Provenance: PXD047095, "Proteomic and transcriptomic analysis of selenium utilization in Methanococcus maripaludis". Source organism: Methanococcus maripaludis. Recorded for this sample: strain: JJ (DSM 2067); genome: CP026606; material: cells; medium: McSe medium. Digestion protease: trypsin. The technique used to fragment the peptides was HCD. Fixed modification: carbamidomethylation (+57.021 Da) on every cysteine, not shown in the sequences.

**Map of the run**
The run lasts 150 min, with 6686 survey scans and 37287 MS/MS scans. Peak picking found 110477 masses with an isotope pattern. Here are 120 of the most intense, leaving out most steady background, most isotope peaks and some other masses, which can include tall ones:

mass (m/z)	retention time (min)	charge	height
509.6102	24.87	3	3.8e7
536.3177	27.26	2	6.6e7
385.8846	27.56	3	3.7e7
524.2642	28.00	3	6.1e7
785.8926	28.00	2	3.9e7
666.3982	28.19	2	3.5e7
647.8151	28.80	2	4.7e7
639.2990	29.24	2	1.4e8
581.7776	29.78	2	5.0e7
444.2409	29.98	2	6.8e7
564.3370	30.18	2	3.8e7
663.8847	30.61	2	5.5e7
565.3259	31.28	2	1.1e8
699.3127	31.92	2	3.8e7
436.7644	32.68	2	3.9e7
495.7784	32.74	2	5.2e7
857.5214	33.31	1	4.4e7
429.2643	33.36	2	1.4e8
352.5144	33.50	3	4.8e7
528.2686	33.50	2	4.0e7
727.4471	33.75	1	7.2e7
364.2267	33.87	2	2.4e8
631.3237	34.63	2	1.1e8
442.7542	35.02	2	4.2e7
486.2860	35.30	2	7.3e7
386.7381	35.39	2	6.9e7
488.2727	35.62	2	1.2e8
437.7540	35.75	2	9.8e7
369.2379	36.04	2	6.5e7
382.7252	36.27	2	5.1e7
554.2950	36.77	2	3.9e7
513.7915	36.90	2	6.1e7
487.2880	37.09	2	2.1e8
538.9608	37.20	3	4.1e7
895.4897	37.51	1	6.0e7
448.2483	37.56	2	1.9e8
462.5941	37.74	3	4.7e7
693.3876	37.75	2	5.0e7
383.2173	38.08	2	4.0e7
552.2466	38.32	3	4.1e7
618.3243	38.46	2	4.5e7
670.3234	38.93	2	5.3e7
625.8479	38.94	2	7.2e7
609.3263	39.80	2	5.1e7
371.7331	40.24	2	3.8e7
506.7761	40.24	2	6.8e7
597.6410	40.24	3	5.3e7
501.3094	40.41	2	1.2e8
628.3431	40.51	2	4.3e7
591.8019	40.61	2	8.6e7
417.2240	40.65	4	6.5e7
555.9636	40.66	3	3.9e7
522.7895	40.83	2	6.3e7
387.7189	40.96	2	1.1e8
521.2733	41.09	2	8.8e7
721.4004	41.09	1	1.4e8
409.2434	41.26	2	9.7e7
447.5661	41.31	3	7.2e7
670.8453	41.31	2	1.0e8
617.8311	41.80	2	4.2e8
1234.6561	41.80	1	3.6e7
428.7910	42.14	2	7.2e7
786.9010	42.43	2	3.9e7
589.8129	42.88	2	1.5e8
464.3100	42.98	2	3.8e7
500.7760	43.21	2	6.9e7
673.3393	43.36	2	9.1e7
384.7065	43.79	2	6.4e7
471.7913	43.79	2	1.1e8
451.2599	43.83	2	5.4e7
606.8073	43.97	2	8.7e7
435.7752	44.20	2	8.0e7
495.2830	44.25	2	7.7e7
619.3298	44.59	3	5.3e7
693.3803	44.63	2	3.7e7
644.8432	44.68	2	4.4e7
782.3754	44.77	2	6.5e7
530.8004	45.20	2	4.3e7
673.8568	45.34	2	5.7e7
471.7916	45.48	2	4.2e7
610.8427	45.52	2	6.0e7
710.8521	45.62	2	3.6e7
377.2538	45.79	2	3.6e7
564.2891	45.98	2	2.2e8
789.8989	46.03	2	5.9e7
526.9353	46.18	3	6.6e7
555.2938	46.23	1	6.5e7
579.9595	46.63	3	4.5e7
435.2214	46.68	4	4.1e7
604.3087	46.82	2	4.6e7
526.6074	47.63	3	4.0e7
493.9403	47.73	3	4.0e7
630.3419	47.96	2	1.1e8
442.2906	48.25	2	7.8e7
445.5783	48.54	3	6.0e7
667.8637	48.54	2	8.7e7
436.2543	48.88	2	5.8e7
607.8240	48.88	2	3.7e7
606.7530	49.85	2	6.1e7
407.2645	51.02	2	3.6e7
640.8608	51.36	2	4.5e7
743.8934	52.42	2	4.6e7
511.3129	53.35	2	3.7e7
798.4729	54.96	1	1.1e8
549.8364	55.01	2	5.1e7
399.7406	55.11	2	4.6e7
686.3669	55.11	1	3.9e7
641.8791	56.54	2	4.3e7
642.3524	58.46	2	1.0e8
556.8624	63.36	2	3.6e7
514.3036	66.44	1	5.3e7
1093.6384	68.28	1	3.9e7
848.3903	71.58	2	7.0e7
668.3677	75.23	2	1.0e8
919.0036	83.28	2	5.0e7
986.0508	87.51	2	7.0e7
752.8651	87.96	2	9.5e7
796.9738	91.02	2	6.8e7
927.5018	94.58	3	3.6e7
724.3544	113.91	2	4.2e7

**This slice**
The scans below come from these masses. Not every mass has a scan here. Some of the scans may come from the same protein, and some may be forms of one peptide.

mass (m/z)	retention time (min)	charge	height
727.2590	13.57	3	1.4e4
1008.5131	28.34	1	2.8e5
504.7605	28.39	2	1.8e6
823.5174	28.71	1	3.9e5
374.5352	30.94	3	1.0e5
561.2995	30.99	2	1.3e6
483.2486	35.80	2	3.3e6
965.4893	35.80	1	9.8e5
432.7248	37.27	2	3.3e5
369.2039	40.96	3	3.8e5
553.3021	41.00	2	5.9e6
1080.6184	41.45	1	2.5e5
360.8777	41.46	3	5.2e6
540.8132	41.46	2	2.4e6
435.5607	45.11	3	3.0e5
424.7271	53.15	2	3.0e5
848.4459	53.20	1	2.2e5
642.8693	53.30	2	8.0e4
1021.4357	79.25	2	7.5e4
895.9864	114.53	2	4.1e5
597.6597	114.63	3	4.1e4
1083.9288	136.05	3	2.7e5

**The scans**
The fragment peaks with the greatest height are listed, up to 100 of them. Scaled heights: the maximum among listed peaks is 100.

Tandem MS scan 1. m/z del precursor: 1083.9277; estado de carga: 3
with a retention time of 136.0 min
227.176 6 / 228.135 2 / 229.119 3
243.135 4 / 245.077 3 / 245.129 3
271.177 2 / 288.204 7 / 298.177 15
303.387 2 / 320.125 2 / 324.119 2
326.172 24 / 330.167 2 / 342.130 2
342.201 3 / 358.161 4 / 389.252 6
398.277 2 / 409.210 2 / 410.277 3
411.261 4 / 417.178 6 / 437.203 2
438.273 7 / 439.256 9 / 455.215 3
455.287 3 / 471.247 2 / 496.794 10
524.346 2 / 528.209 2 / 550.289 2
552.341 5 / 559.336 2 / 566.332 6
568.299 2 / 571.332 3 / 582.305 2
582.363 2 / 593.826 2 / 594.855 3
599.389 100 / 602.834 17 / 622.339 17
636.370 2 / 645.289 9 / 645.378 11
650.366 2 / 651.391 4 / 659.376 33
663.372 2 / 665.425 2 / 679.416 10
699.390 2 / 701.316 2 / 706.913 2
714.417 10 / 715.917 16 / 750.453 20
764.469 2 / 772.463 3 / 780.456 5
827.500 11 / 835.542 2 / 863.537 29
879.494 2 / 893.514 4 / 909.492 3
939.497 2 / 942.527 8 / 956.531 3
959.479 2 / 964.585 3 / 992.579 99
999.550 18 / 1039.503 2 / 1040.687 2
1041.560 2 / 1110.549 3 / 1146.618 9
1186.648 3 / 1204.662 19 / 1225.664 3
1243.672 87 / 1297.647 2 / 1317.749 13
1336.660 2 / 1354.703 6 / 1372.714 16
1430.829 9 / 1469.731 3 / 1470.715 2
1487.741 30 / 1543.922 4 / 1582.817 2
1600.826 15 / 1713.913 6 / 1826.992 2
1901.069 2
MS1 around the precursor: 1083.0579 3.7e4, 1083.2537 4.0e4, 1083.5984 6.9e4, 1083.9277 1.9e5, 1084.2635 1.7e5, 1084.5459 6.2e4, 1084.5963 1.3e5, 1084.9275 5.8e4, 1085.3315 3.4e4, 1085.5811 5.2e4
Call: VAM[Oxidation]ALQLALE[Methyl]PE[Methyl]ILLLDEPFGDLDPLTLR
Confidence: 0.75
Runners-up: other - 0.25
Source protein: Methyl coenzyme M reductase system subunit A2 (HNP93_000097, A0A7J9P3Z5), if the peptide is right
Ions assigned:
- 599.389: y5
- 1243.672: y11
- 1487.741: y13
- 863.537: b9-CH4SO
- 326.172: internal-LDP
- 750.453: b8-CH4SO
- 999.550: y9
- 622.339: y11++
- 1372.714: y12
- 1600.826: y14
- 827.500: y7
- 679.416: b7-CH4SO
- 714.417: y6
- 1146.618: y10
- 645.289: internal-PFGDLD
- 439.256: internal-LDPL
- 942.527: y8
- 288.204: y2
- 438.273: b5-CH4SO
- 417.178: internal-PFGD
- 1713.913: y15
- 566.332: b6-CH4SO
- 1354.703: y12-H2O
- 389.252: y3
- 227.176: internal-IL
- 358.161: internal-LDE
- 245.077: internal-DE
- 455.287: internal-LLLD
- 1225.664: y11-H2O
- 1469.731: y13-H2O
- 342.201: internal-LLD
- 245.129: internal-PF
- 455.215: internal-LDEP
- 229.119: internal-LD
- 342.130: internal-DEP
- 1470.715: y13-NH3
- 324.119: internal-DEP-H2O
- 471.247: internal-LLDE
- 1582.817: y14-H2O
- 582.363: y5-NH3
- 1826.992: y16
- 271.177: y2-NH3
- 320.125: internal-FGD

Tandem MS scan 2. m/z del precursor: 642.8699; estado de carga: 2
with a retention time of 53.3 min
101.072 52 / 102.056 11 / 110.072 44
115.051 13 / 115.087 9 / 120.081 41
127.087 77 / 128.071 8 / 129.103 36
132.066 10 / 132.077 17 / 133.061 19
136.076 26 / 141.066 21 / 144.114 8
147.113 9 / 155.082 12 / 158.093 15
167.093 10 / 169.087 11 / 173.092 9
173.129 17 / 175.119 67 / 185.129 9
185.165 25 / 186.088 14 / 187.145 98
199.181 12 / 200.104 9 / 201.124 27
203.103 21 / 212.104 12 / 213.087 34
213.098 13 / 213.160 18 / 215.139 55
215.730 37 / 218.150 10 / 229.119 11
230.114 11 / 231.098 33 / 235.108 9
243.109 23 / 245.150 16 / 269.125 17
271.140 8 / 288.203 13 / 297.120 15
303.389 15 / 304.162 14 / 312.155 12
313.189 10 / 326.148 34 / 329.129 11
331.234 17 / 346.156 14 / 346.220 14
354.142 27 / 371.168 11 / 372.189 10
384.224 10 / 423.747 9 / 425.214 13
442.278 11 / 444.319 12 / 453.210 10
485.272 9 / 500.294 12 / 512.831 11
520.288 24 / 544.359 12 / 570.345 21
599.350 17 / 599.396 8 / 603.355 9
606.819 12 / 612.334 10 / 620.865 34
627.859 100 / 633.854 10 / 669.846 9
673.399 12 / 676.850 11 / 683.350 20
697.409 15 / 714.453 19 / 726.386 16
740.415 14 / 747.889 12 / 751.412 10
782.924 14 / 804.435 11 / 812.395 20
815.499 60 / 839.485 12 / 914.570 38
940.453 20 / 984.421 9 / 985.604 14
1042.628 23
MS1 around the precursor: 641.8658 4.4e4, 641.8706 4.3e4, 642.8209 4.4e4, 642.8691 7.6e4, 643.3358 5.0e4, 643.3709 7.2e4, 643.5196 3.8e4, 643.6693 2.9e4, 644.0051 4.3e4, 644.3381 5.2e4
Call: GGQGAVTAAQILAK
Confidence: 0.99
Source protein: Pyruvate synthase subunit PorC (HNP85_001220, A0A7J9NQZ8)
Ions assigned:
- 815.499: y8
- 101.072: imm(Q)
- 914.570: y9
- 129.103: y1-H2O
- 354.142: b5-NH3
- 201.124: y2-NH3
- 243.109: b3
- 1042.628: y11
- 714.453: y7
- 331.234: y3
- 985.604: y10
- 115.051: b2
- 444.319: y4
- 371.168: b5
- 218.150: y2
- 453.210: b6-NH3
- 147.113: y1

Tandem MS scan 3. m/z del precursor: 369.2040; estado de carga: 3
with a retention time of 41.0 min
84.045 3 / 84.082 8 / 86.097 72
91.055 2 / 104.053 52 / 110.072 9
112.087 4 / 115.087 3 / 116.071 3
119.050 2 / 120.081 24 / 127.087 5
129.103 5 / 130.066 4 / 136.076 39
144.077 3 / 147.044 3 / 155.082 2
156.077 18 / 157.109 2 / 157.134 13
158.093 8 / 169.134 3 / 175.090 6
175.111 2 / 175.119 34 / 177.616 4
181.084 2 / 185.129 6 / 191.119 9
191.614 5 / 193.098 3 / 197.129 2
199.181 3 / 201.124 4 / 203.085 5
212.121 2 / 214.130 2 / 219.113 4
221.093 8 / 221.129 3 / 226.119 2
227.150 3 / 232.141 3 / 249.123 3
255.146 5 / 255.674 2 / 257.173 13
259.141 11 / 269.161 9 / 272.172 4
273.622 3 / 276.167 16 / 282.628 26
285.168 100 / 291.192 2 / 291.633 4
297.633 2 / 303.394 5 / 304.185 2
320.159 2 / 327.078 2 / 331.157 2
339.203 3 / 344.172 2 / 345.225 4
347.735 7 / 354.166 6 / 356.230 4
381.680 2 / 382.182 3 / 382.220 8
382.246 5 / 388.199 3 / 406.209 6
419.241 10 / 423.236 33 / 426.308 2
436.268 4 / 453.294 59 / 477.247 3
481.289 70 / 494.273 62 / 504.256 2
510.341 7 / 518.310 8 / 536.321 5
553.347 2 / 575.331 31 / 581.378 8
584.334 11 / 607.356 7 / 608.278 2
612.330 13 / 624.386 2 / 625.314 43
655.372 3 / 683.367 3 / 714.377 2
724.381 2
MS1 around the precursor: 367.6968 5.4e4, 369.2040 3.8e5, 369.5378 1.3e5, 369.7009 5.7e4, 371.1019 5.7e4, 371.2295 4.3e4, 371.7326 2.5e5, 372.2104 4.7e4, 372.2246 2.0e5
Call: RGAPVMAFTR
Confidence: 0.99
Source protein: Pyruvate synthase subunit PorC (HNP85_001220, A0A7J9NQZ8)
Ions assigned:
- 285.168: b3
- 481.289: b5
- 494.273: y4
- 453.294: a5
- 104.053: imm(M)
- 625.314: y5
- 175.119: y1
- 423.236: y3
- 120.081: imm(F)
- 276.167: y2
- 257.173: a3
- 612.330: b6
- 259.141: y2-NH3
- 584.334: a6
- 191.119: internal-AF-CO
- 382.220: b4
- 158.093: y1-NH3
- 406.209: y3-NH3
- 175.090: internal-MA-CO
- 203.085: internal-MA
- 191.614: b4++
- 112.087: imm(R-NH3)
- 219.113: internal-AF
- 477.247: y4-NH3
- 249.123: internal-FT
- 169.134: internal-PV-CO
- 232.141: b5-H2O++
- 683.367: b7
- 655.372: a7
- 221.129: internal-FT-CO
- 157.109: y1-H2O
- 724.381: y6
- 320.159: internal-AFT
- 214.130: b2
- 226.119: internal-GAP
- 197.129: internal-PV
- 212.121: y3++

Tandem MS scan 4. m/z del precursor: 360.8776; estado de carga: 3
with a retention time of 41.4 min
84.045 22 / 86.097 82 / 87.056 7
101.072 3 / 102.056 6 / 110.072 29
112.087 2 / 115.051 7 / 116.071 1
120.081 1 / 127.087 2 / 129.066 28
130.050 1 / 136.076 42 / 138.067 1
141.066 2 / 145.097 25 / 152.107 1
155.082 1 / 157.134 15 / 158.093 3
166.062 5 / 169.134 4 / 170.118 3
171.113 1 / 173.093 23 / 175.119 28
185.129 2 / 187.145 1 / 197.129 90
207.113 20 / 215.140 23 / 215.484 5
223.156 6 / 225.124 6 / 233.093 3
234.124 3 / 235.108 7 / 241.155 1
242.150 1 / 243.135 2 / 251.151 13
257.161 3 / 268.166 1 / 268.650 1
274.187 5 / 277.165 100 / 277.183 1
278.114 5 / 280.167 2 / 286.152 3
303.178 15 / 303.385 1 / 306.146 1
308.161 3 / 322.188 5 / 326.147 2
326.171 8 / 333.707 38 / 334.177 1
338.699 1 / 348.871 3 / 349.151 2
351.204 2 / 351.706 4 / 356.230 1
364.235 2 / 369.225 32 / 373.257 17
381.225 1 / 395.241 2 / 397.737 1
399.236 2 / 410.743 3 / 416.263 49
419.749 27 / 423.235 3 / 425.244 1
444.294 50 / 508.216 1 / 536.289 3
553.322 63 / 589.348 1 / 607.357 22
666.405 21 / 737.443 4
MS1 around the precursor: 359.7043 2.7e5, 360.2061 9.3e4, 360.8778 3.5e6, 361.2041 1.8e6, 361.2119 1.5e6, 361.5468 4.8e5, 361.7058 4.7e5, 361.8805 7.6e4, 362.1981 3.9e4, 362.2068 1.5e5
Call: EITAIHLQR
Confidence: 0.99
Source protein: Methyl coenzyme M reductase system subunit A2 (HNP93_000097, A0A7J9P3Z5)
Ions assigned:
- 277.165: y4++
- 86.097: imm(L/I)
- 553.322: y4
- 416.263: y3
- 333.707: y5++
- 369.225: y6++
- 110.072: imm(H)
- 175.119: y1
- 419.749: y7++
- 145.097: internal-TA-CO
- 215.140: a2
- 173.093: internal-TA
- 84.045: imm(E-H2O)
- 666.405: y5
- 157.134: internal-AI-CO
- 303.178: y2
- 251.151: internal-IH
- 326.171: b3-H2O
- 102.056: a1
- 225.124: b2-H2O
- 223.156: internal-IH-CO
- 322.188: internal-AIH
- 737.443: y6
- 423.235: internal-TAIH
- 410.743: y7-H2O++
- 101.072: imm(Q)
- 286.152: y2-NH3
- 158.093: y1-NH3
- 185.129: internal-AI
- 399.236: y3-NH3
- 112.087: imm(R-NH3)
- 364.235: internal-IHL
- 280.167: y7+++
- 243.135: b2
- 155.082: internal-TA-H2O
- 268.650: y4-NH3++
- 242.150: internal-LQ

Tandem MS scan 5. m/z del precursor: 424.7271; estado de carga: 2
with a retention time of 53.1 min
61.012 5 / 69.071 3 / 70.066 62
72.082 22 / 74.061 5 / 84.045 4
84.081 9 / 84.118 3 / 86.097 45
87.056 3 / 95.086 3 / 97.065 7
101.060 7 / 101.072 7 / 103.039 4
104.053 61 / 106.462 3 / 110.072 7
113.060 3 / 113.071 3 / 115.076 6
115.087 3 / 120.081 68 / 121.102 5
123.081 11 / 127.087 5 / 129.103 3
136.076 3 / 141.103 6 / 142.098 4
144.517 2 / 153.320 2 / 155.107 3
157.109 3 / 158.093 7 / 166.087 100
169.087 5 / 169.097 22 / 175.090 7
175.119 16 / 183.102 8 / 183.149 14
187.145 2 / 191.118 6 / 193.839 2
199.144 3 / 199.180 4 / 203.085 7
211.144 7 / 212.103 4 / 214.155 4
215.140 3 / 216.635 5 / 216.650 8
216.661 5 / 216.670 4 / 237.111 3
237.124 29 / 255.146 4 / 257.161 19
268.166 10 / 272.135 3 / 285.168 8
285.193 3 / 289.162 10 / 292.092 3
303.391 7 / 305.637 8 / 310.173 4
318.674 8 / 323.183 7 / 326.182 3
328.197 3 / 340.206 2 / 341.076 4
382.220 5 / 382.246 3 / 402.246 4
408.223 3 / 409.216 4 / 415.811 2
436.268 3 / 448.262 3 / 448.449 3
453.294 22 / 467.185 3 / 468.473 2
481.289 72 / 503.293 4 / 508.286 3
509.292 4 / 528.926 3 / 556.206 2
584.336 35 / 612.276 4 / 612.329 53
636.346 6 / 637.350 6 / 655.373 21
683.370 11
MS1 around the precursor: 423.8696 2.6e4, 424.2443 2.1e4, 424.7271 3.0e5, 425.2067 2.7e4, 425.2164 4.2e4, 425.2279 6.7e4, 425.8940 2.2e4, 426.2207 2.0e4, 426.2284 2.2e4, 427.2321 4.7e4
Compared with scan 3, this peptide measures about 257.15 Da lighter. Recurring here: that scan's b3, b4, b5, b6 and b7. Moved by the same mass: scan 3's y3 to 166.087 (y1 here), y4 to 237.124 (y2 here).
Call: RGAPVMAF
Confidence: 0.95
Source protein: Pyruvate synthase subunit PorC (HNP85_001220, A0A7J9NQZ8)
Ions assigned:
- 166.087: y1
- 481.289: b5
- 120.081: imm(F)
- 70.066: imm(P)
- 104.053: imm(M)
- 612.329: b6
- 584.336: a6
- 237.124: y2
- 453.294: a5
- 72.082: imm(V)
- 169.097: internal-AP
- 655.373: a7
- 683.370: b7
- 268.166: internal-APV
- 183.102: b4-NH3++
- 285.168: b3
- 175.090: internal-MA-CO
- 203.085: internal-MA
- 141.103: internal-AP-CO
- 382.220: b4

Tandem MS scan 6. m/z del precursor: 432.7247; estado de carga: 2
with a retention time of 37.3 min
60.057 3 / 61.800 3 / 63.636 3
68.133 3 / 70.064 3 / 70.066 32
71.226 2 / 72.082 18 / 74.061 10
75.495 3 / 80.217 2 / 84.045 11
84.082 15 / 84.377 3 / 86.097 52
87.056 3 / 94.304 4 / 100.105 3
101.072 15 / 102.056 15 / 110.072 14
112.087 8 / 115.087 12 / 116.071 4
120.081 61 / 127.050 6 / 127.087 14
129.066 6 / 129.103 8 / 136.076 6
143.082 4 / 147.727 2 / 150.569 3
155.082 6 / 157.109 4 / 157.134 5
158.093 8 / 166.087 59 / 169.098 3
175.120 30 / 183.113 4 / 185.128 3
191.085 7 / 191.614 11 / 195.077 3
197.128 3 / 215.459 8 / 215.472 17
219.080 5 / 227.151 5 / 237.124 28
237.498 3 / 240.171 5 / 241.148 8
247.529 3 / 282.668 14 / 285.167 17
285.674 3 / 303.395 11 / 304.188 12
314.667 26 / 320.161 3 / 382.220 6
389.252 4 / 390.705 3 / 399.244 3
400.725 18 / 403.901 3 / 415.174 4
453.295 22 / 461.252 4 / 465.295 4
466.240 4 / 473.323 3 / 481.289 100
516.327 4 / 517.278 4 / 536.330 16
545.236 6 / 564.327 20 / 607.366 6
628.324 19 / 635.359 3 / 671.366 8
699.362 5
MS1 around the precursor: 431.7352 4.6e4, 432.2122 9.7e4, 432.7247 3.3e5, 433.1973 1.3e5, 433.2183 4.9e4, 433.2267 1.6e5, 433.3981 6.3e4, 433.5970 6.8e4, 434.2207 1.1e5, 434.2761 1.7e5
Against scan 5, this peptide measures about 16.00 Da heavier. Shared peaks include that scan's b3, b4, b5, y1 and y2. Moved by the same mass: that scan's b6 to 628.324, b7 to 699.362.
Call: RGAPVM[Oxidation]AF
Confidence: 0.95
Source protein: Pyruvate synthase subunit PorC (HNP85_001220, A0A7J9NQZ8)
Ions assigned:
- 481.289: b5
- 120.081: imm(F)
- 166.087: y1
- 237.124: y2
- 314.667: b6++
- 453.295: a5
- 564.327: b6-CH4SO
- 628.324: b6
- 72.082: imm(V)
- 400.725: prec-CH4SO++
- 285.167: b3
- 191.614: b4++
- 671.366: a7
- 112.087: imm(R-NH3)
- 241.148: b5++
- 382.220: b4
- 699.362: b7
- 635.359: b7-CH4SO
- 320.161: y3-CH4SO
- 70.064: imm(P)

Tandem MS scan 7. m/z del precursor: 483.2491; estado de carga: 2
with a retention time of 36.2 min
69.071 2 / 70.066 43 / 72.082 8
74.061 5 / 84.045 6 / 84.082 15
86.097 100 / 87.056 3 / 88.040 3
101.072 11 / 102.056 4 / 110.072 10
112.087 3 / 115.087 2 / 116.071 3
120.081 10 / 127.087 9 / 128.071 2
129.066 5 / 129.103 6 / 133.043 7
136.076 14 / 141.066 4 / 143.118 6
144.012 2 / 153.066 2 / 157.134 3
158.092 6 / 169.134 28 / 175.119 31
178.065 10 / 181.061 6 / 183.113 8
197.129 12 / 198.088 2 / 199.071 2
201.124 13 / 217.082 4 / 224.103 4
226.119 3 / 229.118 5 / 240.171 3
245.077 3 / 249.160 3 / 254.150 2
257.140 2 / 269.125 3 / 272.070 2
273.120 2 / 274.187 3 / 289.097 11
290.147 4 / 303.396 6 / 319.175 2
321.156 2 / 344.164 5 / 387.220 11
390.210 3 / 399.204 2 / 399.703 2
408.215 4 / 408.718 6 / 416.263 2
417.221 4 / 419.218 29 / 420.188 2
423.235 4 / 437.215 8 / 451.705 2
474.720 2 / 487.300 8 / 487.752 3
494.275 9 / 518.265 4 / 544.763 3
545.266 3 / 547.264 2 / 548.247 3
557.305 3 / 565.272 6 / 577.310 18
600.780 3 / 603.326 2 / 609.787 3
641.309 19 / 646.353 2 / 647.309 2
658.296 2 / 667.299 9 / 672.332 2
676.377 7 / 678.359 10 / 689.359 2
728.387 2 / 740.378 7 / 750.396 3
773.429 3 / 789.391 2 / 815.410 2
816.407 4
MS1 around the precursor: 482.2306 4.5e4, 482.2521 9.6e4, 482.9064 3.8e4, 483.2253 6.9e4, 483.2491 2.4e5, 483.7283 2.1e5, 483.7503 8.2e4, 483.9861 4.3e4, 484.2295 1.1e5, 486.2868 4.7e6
Compared with scan 3, the neutral mass is about 140.11 Da lighter. Shared peaks include that scan's y1, y3 and y4.
Call: GAPVM[Oxidation]AFTR
Confidence: 0.99
Source protein: Pyruvate synthase subunit PorC (HNP85_001220, A0A7J9NQZ8)
Ions assigned:
- 70.066: imm(P)
- 175.119: y1
- 419.218: y7++
- 641.309: y5
- 577.310: y5-CH4SO
- 101.072: a2
- 387.220: y7-CH4SO++
- 120.081: imm(F)
- 494.275: y4
- 72.082: imm(V)
- 676.377: y6-CH4SO
- 740.378: y6
- 158.092: y1-NH3
- 74.061: imm(T)
- 129.066: b2
- 344.164: internal-PVM[Oxidation]
- 423.235: y3
- 226.119: b3
- 773.429: y7-CH4SO
- 112.087: imm(R-NH3)
- 321.156: y5++

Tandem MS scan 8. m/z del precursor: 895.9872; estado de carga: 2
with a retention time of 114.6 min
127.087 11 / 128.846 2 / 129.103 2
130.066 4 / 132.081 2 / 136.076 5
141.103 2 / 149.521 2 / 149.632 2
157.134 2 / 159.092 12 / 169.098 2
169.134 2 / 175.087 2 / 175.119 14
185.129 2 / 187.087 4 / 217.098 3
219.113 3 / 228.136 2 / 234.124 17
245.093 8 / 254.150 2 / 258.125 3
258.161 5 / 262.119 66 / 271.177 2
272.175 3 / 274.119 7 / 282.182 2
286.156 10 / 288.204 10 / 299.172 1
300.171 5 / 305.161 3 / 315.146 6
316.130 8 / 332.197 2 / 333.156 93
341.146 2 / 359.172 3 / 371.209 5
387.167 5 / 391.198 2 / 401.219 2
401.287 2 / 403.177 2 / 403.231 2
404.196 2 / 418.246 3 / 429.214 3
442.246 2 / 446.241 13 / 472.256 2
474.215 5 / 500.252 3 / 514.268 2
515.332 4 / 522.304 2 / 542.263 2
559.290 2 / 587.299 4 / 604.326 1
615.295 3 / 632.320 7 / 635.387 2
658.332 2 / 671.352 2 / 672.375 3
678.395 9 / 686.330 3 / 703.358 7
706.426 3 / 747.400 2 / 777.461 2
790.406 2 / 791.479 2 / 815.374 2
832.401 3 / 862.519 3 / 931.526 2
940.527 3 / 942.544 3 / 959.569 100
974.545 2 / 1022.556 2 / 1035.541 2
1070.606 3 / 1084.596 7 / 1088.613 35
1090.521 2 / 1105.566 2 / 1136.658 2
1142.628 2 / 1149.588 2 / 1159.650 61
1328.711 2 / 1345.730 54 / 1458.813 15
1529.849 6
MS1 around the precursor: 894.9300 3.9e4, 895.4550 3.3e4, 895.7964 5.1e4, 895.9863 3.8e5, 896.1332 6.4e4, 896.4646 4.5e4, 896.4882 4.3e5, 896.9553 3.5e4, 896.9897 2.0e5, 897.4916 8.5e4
Call: NFALWAEPAIYNIIR
Confidence: 0.99
Source protein: Methyl coenzyme M reductase system subunit A2 (HNP93_000097, A0A7J9P3Z5)
Ions assigned:
- 959.569: y8
- 333.156: b3
- 262.119: b2
- 1159.650: y10
- 1345.730: y11
- 1088.613: y9
- 234.124: a2
- 1458.813: y12
- 175.119: y1
- 446.241: b4
- 159.092: imm(W)
- 288.204: y2
- 678.395: y5
- 245.093: b2-NH3
- 316.130: b3-NH3
- 632.320: b5
- 703.358: b6
- 1529.849: y13
- 315.146: b3-H2O
- 387.167: internal-WAE
- 300.171: internal-LW
- 136.076: imm(Y)
- 371.209: internal-ALW
- 515.332: y4
- 500.252: internal-LWAE
- 272.175: internal-LW-CO
- 429.214: b4-NH3
- 672.375: internal-PAIYNI
- 1070.606: y9-H2O
- 686.330: b6-NH3
- 258.125: internal-WA
- 862.519: y7
- 615.295: b5-NH3
- 305.161: a3
- 418.246: a4
- 942.544: y8-NH3
- 832.401: b7
- 219.113: internal-FA
- 141.103: internal-PA-CO
- 791.479: y6
- 1328.711: y11-NH3
- 332.197: internal-FAL
- 442.246: internal-ALWA
- 169.098: internal-PA
- 282.182: internal-PAI
- 559.290: internal-PAIYN
- 391.198: internal-IYN
- 157.134: internal-AL-CO
- 185.129: internal-AL
- 228.136: internal-NI
- 271.177: y2-NH3
- 401.287: y3
- 1142.628: y10-NH3
- 815.374: b7-NH3
- 604.326: a5

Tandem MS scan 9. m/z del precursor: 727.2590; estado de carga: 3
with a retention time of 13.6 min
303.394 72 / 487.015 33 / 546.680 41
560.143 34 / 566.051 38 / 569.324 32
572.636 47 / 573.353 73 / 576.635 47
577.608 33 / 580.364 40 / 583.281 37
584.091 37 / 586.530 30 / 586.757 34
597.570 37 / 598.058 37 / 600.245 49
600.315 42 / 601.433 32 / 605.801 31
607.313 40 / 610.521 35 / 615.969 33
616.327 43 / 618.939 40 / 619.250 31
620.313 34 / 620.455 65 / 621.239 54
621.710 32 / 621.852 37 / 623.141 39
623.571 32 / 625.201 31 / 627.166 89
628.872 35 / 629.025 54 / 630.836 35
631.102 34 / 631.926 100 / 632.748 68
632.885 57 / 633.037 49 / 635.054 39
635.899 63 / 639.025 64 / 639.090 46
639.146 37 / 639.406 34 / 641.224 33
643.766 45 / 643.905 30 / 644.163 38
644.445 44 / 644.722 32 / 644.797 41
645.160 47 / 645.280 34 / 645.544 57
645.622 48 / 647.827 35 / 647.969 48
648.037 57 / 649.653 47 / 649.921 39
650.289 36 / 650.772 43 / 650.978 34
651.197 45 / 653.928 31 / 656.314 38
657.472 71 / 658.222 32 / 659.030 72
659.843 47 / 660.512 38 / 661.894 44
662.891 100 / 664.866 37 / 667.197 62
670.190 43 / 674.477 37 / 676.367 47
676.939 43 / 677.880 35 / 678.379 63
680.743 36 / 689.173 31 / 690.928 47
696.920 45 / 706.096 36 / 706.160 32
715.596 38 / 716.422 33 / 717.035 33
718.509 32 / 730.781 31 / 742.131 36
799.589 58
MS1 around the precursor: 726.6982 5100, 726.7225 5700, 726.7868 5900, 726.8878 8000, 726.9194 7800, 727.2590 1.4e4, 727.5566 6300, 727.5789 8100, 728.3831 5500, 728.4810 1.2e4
Call: none found

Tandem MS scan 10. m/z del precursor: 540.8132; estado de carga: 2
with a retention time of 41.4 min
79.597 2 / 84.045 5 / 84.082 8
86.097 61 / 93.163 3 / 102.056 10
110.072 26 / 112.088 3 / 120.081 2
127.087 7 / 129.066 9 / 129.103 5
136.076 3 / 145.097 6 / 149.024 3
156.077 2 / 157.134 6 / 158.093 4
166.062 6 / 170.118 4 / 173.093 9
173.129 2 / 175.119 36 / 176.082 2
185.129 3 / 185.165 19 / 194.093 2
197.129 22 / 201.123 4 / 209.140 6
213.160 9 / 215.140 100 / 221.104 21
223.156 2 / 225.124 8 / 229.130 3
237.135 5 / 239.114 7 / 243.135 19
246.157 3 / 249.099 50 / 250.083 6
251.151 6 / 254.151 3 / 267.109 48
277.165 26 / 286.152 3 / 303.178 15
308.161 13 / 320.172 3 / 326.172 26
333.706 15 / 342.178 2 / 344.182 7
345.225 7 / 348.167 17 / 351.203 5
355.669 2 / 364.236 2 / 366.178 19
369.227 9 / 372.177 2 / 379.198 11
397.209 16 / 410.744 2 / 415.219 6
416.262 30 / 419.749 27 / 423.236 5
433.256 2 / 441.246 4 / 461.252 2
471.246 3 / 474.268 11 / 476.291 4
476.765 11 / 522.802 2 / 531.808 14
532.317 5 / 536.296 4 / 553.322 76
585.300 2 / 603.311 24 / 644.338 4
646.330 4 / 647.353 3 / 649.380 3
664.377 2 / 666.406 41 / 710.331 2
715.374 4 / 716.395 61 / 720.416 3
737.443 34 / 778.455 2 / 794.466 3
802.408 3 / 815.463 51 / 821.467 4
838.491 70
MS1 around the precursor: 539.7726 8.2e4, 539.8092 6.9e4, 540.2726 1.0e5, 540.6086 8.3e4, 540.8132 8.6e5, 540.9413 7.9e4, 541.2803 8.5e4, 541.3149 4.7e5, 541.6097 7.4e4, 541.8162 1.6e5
The same neutral mass as scan 4, at another charge and at about the same time. Recurring here: scan 4's y3, y4, y4++, y5, y5++, y6, y6++ and y7++.
Call: EITAIHLQR
Confidence: 0.99
Source protein: Methyl coenzyme M reductase system subunit A2 (HNP93_000097, A0A7J9P3Z5)
Ions assigned:
- 215.140: a2
- 553.322: y4
- 838.491: y7
- 86.097: imm(L/I)
- 666.406: y5
- 175.119: y1
- 737.443: y6
- 416.262: y3
- 419.749: y7++
- 110.072: imm(H)
- 326.172: b3-H2O
- 277.165: y4++
- 243.135: b2
- 397.209: b4-H2O
- 333.706: y5++
- 303.178: y2
- 531.808: prec-H2O++
- 102.056: a1
- 173.093: internal-TA
- 369.227: y6++
- 225.124: b2-H2O
- 344.182: b3
- 157.134: internal-AI-CO
- 415.219: b4
- 251.151: internal-IH
- 145.097: internal-TA-CO
- 84.045: imm(E-H2O)
- 423.236: internal-TAIH
- 476.291: y8++
- 536.296: y4-NH3
- 821.467: y7-NH3
- 158.093: y1-NH3
- 647.353: b6-H2O
- 286.152: y2-NH3
- 112.088: imm(R-NH3)
- 185.129: internal-AI
- 649.380: y5-NH3
- 720.416: y6-NH3
- 410.744: y7-H2O++
- 778.455: b7
- 364.236: internal-IHL
- 223.156: internal-IH-CO

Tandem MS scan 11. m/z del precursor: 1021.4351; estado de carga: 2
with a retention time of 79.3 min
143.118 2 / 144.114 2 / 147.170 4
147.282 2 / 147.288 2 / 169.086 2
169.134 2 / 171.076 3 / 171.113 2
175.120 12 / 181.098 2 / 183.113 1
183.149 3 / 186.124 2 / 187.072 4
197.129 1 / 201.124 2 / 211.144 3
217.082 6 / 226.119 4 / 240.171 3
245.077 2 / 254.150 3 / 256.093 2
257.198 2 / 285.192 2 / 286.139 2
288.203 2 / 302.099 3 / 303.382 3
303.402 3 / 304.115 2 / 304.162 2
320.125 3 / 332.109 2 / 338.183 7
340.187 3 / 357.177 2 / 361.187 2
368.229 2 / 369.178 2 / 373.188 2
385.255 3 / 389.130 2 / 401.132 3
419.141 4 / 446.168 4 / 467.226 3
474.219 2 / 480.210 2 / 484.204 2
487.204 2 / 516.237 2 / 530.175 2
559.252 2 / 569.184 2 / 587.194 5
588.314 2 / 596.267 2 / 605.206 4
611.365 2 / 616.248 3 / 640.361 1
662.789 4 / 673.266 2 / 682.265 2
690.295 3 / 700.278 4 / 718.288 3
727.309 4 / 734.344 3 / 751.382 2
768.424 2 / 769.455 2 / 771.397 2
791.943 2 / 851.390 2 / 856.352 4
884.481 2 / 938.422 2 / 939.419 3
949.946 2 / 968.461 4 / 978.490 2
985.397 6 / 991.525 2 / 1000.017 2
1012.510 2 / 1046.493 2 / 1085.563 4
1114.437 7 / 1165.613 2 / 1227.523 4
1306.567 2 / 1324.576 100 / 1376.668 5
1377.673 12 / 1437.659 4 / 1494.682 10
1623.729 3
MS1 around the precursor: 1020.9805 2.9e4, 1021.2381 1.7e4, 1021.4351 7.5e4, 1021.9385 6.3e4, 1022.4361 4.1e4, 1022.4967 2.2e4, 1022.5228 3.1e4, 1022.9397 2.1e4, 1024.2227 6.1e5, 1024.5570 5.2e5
Call: TDSDEGLPLEEEMEEYR
Confidence: 0.99
Source protein: Methyl coenzyme M reductase system subunit A2 (HNP93_000097, A0A7J9P3Z5)
Ions assigned:
- 1324.576: y10
- 175.120: y1
- 1494.682: y12
- 1114.437: y8
- 338.183: y2
- 985.397: y7
- 217.082: b2
- 587.194: b6-H2O
- 700.278: b7-H2O
- 856.352: y6
- 1437.659: y11
- 605.206: b6
- 727.309: y5
- 1227.523: y9
- 187.072: internal-EG
- 662.789: y10++
- 419.141: b4
- 690.295: a7
- 183.149: internal-LP-CO
- 467.226: y3
- 302.099: internal-DEG
- 1623.729: y13
- 401.132: b4-H2O
- 718.288: b7
- 340.187: internal-PLE
- 211.144: internal-LP
- 171.113: internal-GL
- 389.130: internal-SDEG
- 304.115: b3
- 1306.567: y10-H2O
- 332.109: internal-SDE
- 596.267: y4
- 530.175: b5-H2O
- 245.077: internal-DE
- 143.118: internal-GL-CO

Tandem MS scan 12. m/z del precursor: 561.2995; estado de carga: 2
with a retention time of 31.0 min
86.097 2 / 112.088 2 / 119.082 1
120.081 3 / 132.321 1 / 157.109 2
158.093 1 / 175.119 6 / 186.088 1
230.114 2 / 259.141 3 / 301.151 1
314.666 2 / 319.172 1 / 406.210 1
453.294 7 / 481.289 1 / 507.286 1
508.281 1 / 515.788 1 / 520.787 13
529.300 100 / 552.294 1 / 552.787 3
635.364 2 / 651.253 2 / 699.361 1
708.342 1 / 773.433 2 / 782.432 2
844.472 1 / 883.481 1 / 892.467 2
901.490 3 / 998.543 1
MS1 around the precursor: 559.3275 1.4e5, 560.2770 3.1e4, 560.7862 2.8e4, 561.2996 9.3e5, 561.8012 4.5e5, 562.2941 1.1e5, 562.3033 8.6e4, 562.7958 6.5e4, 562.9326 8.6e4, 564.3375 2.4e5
Relative to scan 3, the neutral mass is about 15.99 Da heavier. Recurring here: that scan's b5 and y1. Shifted by that mass: that scan's b7 to 699.361.
Call: RGAPVM[Oxidation]AFTR
Confidence: 0.90
Source protein: Pyruvate synthase subunit PorC (HNP85_001220, A0A7J9NQZ8)
Ions assigned:
- 529.300: prec-CH4SO++
- 453.294: a5
- 175.119: y1
- 552.787: prec-NH3++
- 259.141: y2-NH3
- 901.490: y9-CH4SO
- 120.081: imm(F)
- 157.109: y1-H2O
- 314.666: b6++
- 773.433: y7-CH4SO
- 635.364: b7-CH4SO
- 782.432: b8-CH4SO
- 112.088: imm(R-NH3)
- 158.093: y1-NH3
- 883.481: b9-CH4SO
- 699.361: b7
- 406.210: y3-NH3
- 844.472: y8-CH4SO
- 552.294: prec-H2O++
- 481.289: b5

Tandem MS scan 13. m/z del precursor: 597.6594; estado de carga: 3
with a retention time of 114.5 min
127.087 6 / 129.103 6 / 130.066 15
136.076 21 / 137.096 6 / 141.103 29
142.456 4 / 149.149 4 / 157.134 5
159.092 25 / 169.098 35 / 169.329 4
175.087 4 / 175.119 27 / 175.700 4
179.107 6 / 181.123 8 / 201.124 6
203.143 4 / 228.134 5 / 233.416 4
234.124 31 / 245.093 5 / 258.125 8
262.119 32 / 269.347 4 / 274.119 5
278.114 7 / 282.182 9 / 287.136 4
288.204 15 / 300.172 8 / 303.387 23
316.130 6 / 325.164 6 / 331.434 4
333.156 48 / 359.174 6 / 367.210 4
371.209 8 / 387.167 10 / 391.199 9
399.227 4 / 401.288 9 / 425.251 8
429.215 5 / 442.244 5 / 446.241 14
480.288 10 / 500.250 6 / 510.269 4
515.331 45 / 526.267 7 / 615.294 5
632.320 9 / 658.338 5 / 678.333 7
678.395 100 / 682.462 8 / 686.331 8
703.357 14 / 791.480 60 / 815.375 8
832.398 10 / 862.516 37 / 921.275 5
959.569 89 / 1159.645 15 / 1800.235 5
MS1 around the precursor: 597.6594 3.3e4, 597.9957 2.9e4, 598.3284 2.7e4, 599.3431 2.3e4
Same neutral mass as scan 8, in a different charge state and at about the same time. Shared peaks include scan 8's y2, y3, y4, y5, y6, y7, y8 and y10.
Call: NFALWAEPAIYNIIR
Confidence: 0.99
Source protein: Methyl coenzyme M reductase system subunit A2 (HNP93_000097, A0A7J9P3Z5)
Ions assigned:
- 678.395: y5
- 959.569: y8
- 791.480: y6
- 333.156: b3
- 515.331: y4
- 862.516: y7
- 169.098: internal-PA
- 262.119: b2
- 234.124: a2
- 141.103: internal-PA-CO
- 175.119: y1
- 159.092: imm(W)
- 136.076: imm(Y)
- 288.204: y2
- 1159.645: y10
- 703.357: b6
- 446.241: b4
- 480.288: y8++
- 832.398: b7
- 387.167: internal-WAE
- 391.199: internal-IYN
- 282.182: internal-PAI
- 632.320: b5
- 401.288: y3
- 258.125: internal-WA
- 686.331: b6-NH3
- 300.172: internal-LW
- 815.375: b7-NH3
- 371.209: internal-ALW
- 278.114: internal-YN
- 316.130: b3-NH3
- 500.250: internal-LWAE
- 442.244: internal-ALWA
- 245.093: b2-NH3
- 228.134: internal-NI
- 615.294: b5-NH3
- 429.215: b4-NH3

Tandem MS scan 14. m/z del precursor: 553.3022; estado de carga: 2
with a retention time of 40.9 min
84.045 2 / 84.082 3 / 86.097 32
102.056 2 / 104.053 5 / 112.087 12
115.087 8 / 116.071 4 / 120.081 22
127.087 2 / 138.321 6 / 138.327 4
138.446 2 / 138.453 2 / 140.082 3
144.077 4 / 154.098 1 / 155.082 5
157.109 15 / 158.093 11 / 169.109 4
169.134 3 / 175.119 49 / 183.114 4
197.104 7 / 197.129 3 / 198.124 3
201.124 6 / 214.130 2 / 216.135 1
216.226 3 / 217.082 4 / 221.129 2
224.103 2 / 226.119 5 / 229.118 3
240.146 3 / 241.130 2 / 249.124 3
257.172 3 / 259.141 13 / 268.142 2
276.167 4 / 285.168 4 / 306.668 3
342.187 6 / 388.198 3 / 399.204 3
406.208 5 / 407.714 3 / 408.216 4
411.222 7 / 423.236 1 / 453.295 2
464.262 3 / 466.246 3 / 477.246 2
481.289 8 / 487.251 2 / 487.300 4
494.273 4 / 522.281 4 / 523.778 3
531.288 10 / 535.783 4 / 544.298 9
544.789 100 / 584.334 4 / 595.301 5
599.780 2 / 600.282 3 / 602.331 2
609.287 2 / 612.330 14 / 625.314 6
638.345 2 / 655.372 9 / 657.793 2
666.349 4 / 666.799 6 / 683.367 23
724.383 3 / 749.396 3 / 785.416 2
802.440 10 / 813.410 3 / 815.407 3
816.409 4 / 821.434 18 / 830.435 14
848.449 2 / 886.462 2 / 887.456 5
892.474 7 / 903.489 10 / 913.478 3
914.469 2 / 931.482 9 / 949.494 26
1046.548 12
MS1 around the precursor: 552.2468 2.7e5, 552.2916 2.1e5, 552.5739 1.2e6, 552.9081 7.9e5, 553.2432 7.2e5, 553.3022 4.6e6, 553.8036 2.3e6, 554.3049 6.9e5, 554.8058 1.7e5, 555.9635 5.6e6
Same neutral mass as scan 3, at another charge and at about the same time. Shared peaks include that scan's b6, b7, y1, y2, y3, y4, y5 and y6.
Call: RGAPVMAFTR
Confidence: 0.99
Source protein: Pyruvate synthase subunit PorC (HNP85_001220, A0A7J9NQZ8)
Ions assigned:
- 544.789: prec-NH3++
- 175.119: y1
- 949.494: y9
- 683.367: b7
- 120.081: imm(F)
- 821.434: y7
- 157.109: y1-H2O
- 612.330: b6
- 830.435: b8
- 259.141: y2-NH3
- 112.087: imm(R-NH3)
- 158.093: y1-NH3
- 802.440: a8
- 903.489: a9
- 655.372: a7
- 544.298: prec-H2O++
- 931.482: b9
- 481.289: b5
- 892.474: y8
- 197.104: b2-NH3
- 411.222: y7++
- 625.314: y5
- 342.187: b7++
- 226.119: internal-GAP
- 406.208: y3-NH3
- 104.053: imm(M)
- 595.301: b6-NH3
- 285.168: b3
- 494.273: y4
- 276.167: y2
- 584.334: a6
- 169.134: internal-PV-CO
- 257.172: a3
- 306.668: b6++
- 249.124: internal-FT
- 724.383: y6
- 197.129: internal-PV
- 466.246: b9++
- 813.410: b8-NH3
- 464.262: b5-NH3
- 399.204: internal-APVM
- 913.478: b9-H2O
- 453.295: a5
- 221.129: internal-FT-CO
- 477.246: y4-NH3
- 214.130: b2
- 268.142: b3-NH3
- 423.236: y3

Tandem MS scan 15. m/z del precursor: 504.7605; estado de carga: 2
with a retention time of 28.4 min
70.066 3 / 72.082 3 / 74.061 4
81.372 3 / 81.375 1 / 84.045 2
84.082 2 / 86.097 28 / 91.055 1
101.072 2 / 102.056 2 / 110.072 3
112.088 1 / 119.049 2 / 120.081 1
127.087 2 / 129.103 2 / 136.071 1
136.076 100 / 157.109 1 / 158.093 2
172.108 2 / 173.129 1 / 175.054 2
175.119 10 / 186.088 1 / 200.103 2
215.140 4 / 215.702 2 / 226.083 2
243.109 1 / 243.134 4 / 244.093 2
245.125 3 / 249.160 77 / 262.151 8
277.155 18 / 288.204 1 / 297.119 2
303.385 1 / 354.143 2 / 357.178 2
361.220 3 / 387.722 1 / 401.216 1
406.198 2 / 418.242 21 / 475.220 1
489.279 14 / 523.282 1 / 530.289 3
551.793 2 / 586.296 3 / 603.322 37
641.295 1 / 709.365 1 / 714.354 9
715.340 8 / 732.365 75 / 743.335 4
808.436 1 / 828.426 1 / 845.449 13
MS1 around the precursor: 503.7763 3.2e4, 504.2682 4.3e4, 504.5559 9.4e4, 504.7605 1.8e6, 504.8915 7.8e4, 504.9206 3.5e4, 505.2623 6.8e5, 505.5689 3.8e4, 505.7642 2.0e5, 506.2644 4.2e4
Call: YLENAGVSR
Confidence: 0.99
Source protein: 3-isopropylmalate dehydratase large subunit (dmdA_1, A0A2L1CBJ2)
Ions assigned:
- 136.076: imm(Y)
- 249.160: a2
- 732.365: y7
- 603.322: y6
- 86.097: imm(L/I)
- 418.242: y4
- 277.155: b2
- 489.279: y5
- 845.449: y8
- 175.119: y1
- 714.354: y7-H2O
- 262.151: y2
- 715.340: y7-NH3
- 215.140: internal-LE-CO
- 243.134: internal-LE
- 586.296: y6-NH3
- 72.082: imm(V)
- 245.125: y2-NH3
- 361.220: y3
- 84.045: imm(E-H2O)
- 226.083: internal-EN-H2O
- 158.093: y1-NH3
- 102.056: imm(E)
- 406.198: b3
- 244.093: internal-EN
- 357.178: internal-LEN
- 243.109: internal-NAG
- 828.426: y8-NH3
- 186.088: internal-NA
- 157.109: y1-H2O
- 112.088: imm(R-NH3)
- 401.216: y4-NH3

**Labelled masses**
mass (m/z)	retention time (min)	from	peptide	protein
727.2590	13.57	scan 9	not assigned	-
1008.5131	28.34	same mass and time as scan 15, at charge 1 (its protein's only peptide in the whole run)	YLENAGVSR	3-isopropylmalate dehydratase large subunit (A0A2L1CBJ2) (rests on one peptide)
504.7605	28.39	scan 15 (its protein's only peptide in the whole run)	YLENAGVSR	3-isopropylmalate dehydratase large subunit (A0A2L1CBJ2) (rests on one peptide)
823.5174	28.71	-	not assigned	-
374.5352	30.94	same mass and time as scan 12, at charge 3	RGAPVM[Oxidation]AFTR	Pyruvate synthase subunit PorC (A0A7J9NQZ8)
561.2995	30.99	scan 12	RGAPVM[Oxidation]AFTR	Pyruvate synthase subunit PorC (A0A7J9NQZ8)
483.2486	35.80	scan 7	GAPVM[Oxidation]AFTR	Pyruvate synthase subunit PorC (A0A7J9NQZ8)
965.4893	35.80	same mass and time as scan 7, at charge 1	GAPVM[Oxidation]AFTR	Pyruvate synthase subunit PorC (A0A7J9NQZ8)
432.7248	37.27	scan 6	RGAPVM[Oxidation]AF	Pyruvate synthase subunit PorC (A0A7J9NQZ8)
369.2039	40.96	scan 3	RGAPVMAFTR	Pyruvate synthase subunit PorC (A0A7J9NQZ8)
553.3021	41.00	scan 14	RGAPVMAFTR	Pyruvate synthase subunit PorC (A0A7J9NQZ8)
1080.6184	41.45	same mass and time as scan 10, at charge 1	EITAIHLQR	Methyl coenzyme M reductase system subunit A2 (A0A7J9P3Z5)
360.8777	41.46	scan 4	EITAIHLQR	Methyl coenzyme M reductase system subunit A2 (A0A7J9P3Z5)
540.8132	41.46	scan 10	EITAIHLQR	Methyl coenzyme M reductase system subunit A2 (A0A7J9P3Z5)
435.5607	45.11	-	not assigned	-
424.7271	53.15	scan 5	RGAPVMAF	Pyruvate synthase subunit PorC (A0A7J9NQZ8)
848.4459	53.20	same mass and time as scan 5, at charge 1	RGAPVMAF	Pyruvate synthase subunit PorC (A0A7J9NQZ8)
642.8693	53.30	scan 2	GGQGAVTAAQILAK	Pyruvate synthase subunit PorC (A0A7J9NQZ8)
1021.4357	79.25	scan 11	TDSDEGLPLEEEMEEYR	Methyl coenzyme M reductase system subunit A2 (A0A7J9P3Z5)
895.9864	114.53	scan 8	NFALWAEPAIYNIIR	Methyl coenzyme M reductase system subunit A2 (A0A7J9P3Z5)
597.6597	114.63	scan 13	NFALWAEPAIYNIIR	Methyl coenzyme M reductase system subunit A2 (A0A7J9P3Z5)
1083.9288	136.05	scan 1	VAM[Oxidation]ALQLALE[Methyl]PE[Methyl]ILLLDEPFGDLDPLTLR (uncertain)	Methyl coenzyme M reductase system subunit A2 (A0A7J9P3Z5), if the peptide is right

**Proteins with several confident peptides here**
- Scans 2, 3, 5, 6, 7, 12 and 14: 4 peptides of Pyruvate synthase subunit PorC (HNP85_001220, A0A7J9NQZ8). These scans cover residues 10-23 and 43-52 of its 176 residues.
- Scans 4, 8, 10, 11 and 13: 3 peptides of Methyl coenzyme M reductase system subunit A2 (HNP93_000097, A0A7J9P3Z5). These scans cover residues 70-93 and 100-116 of its 549 residues. Scan 1 may belong here too.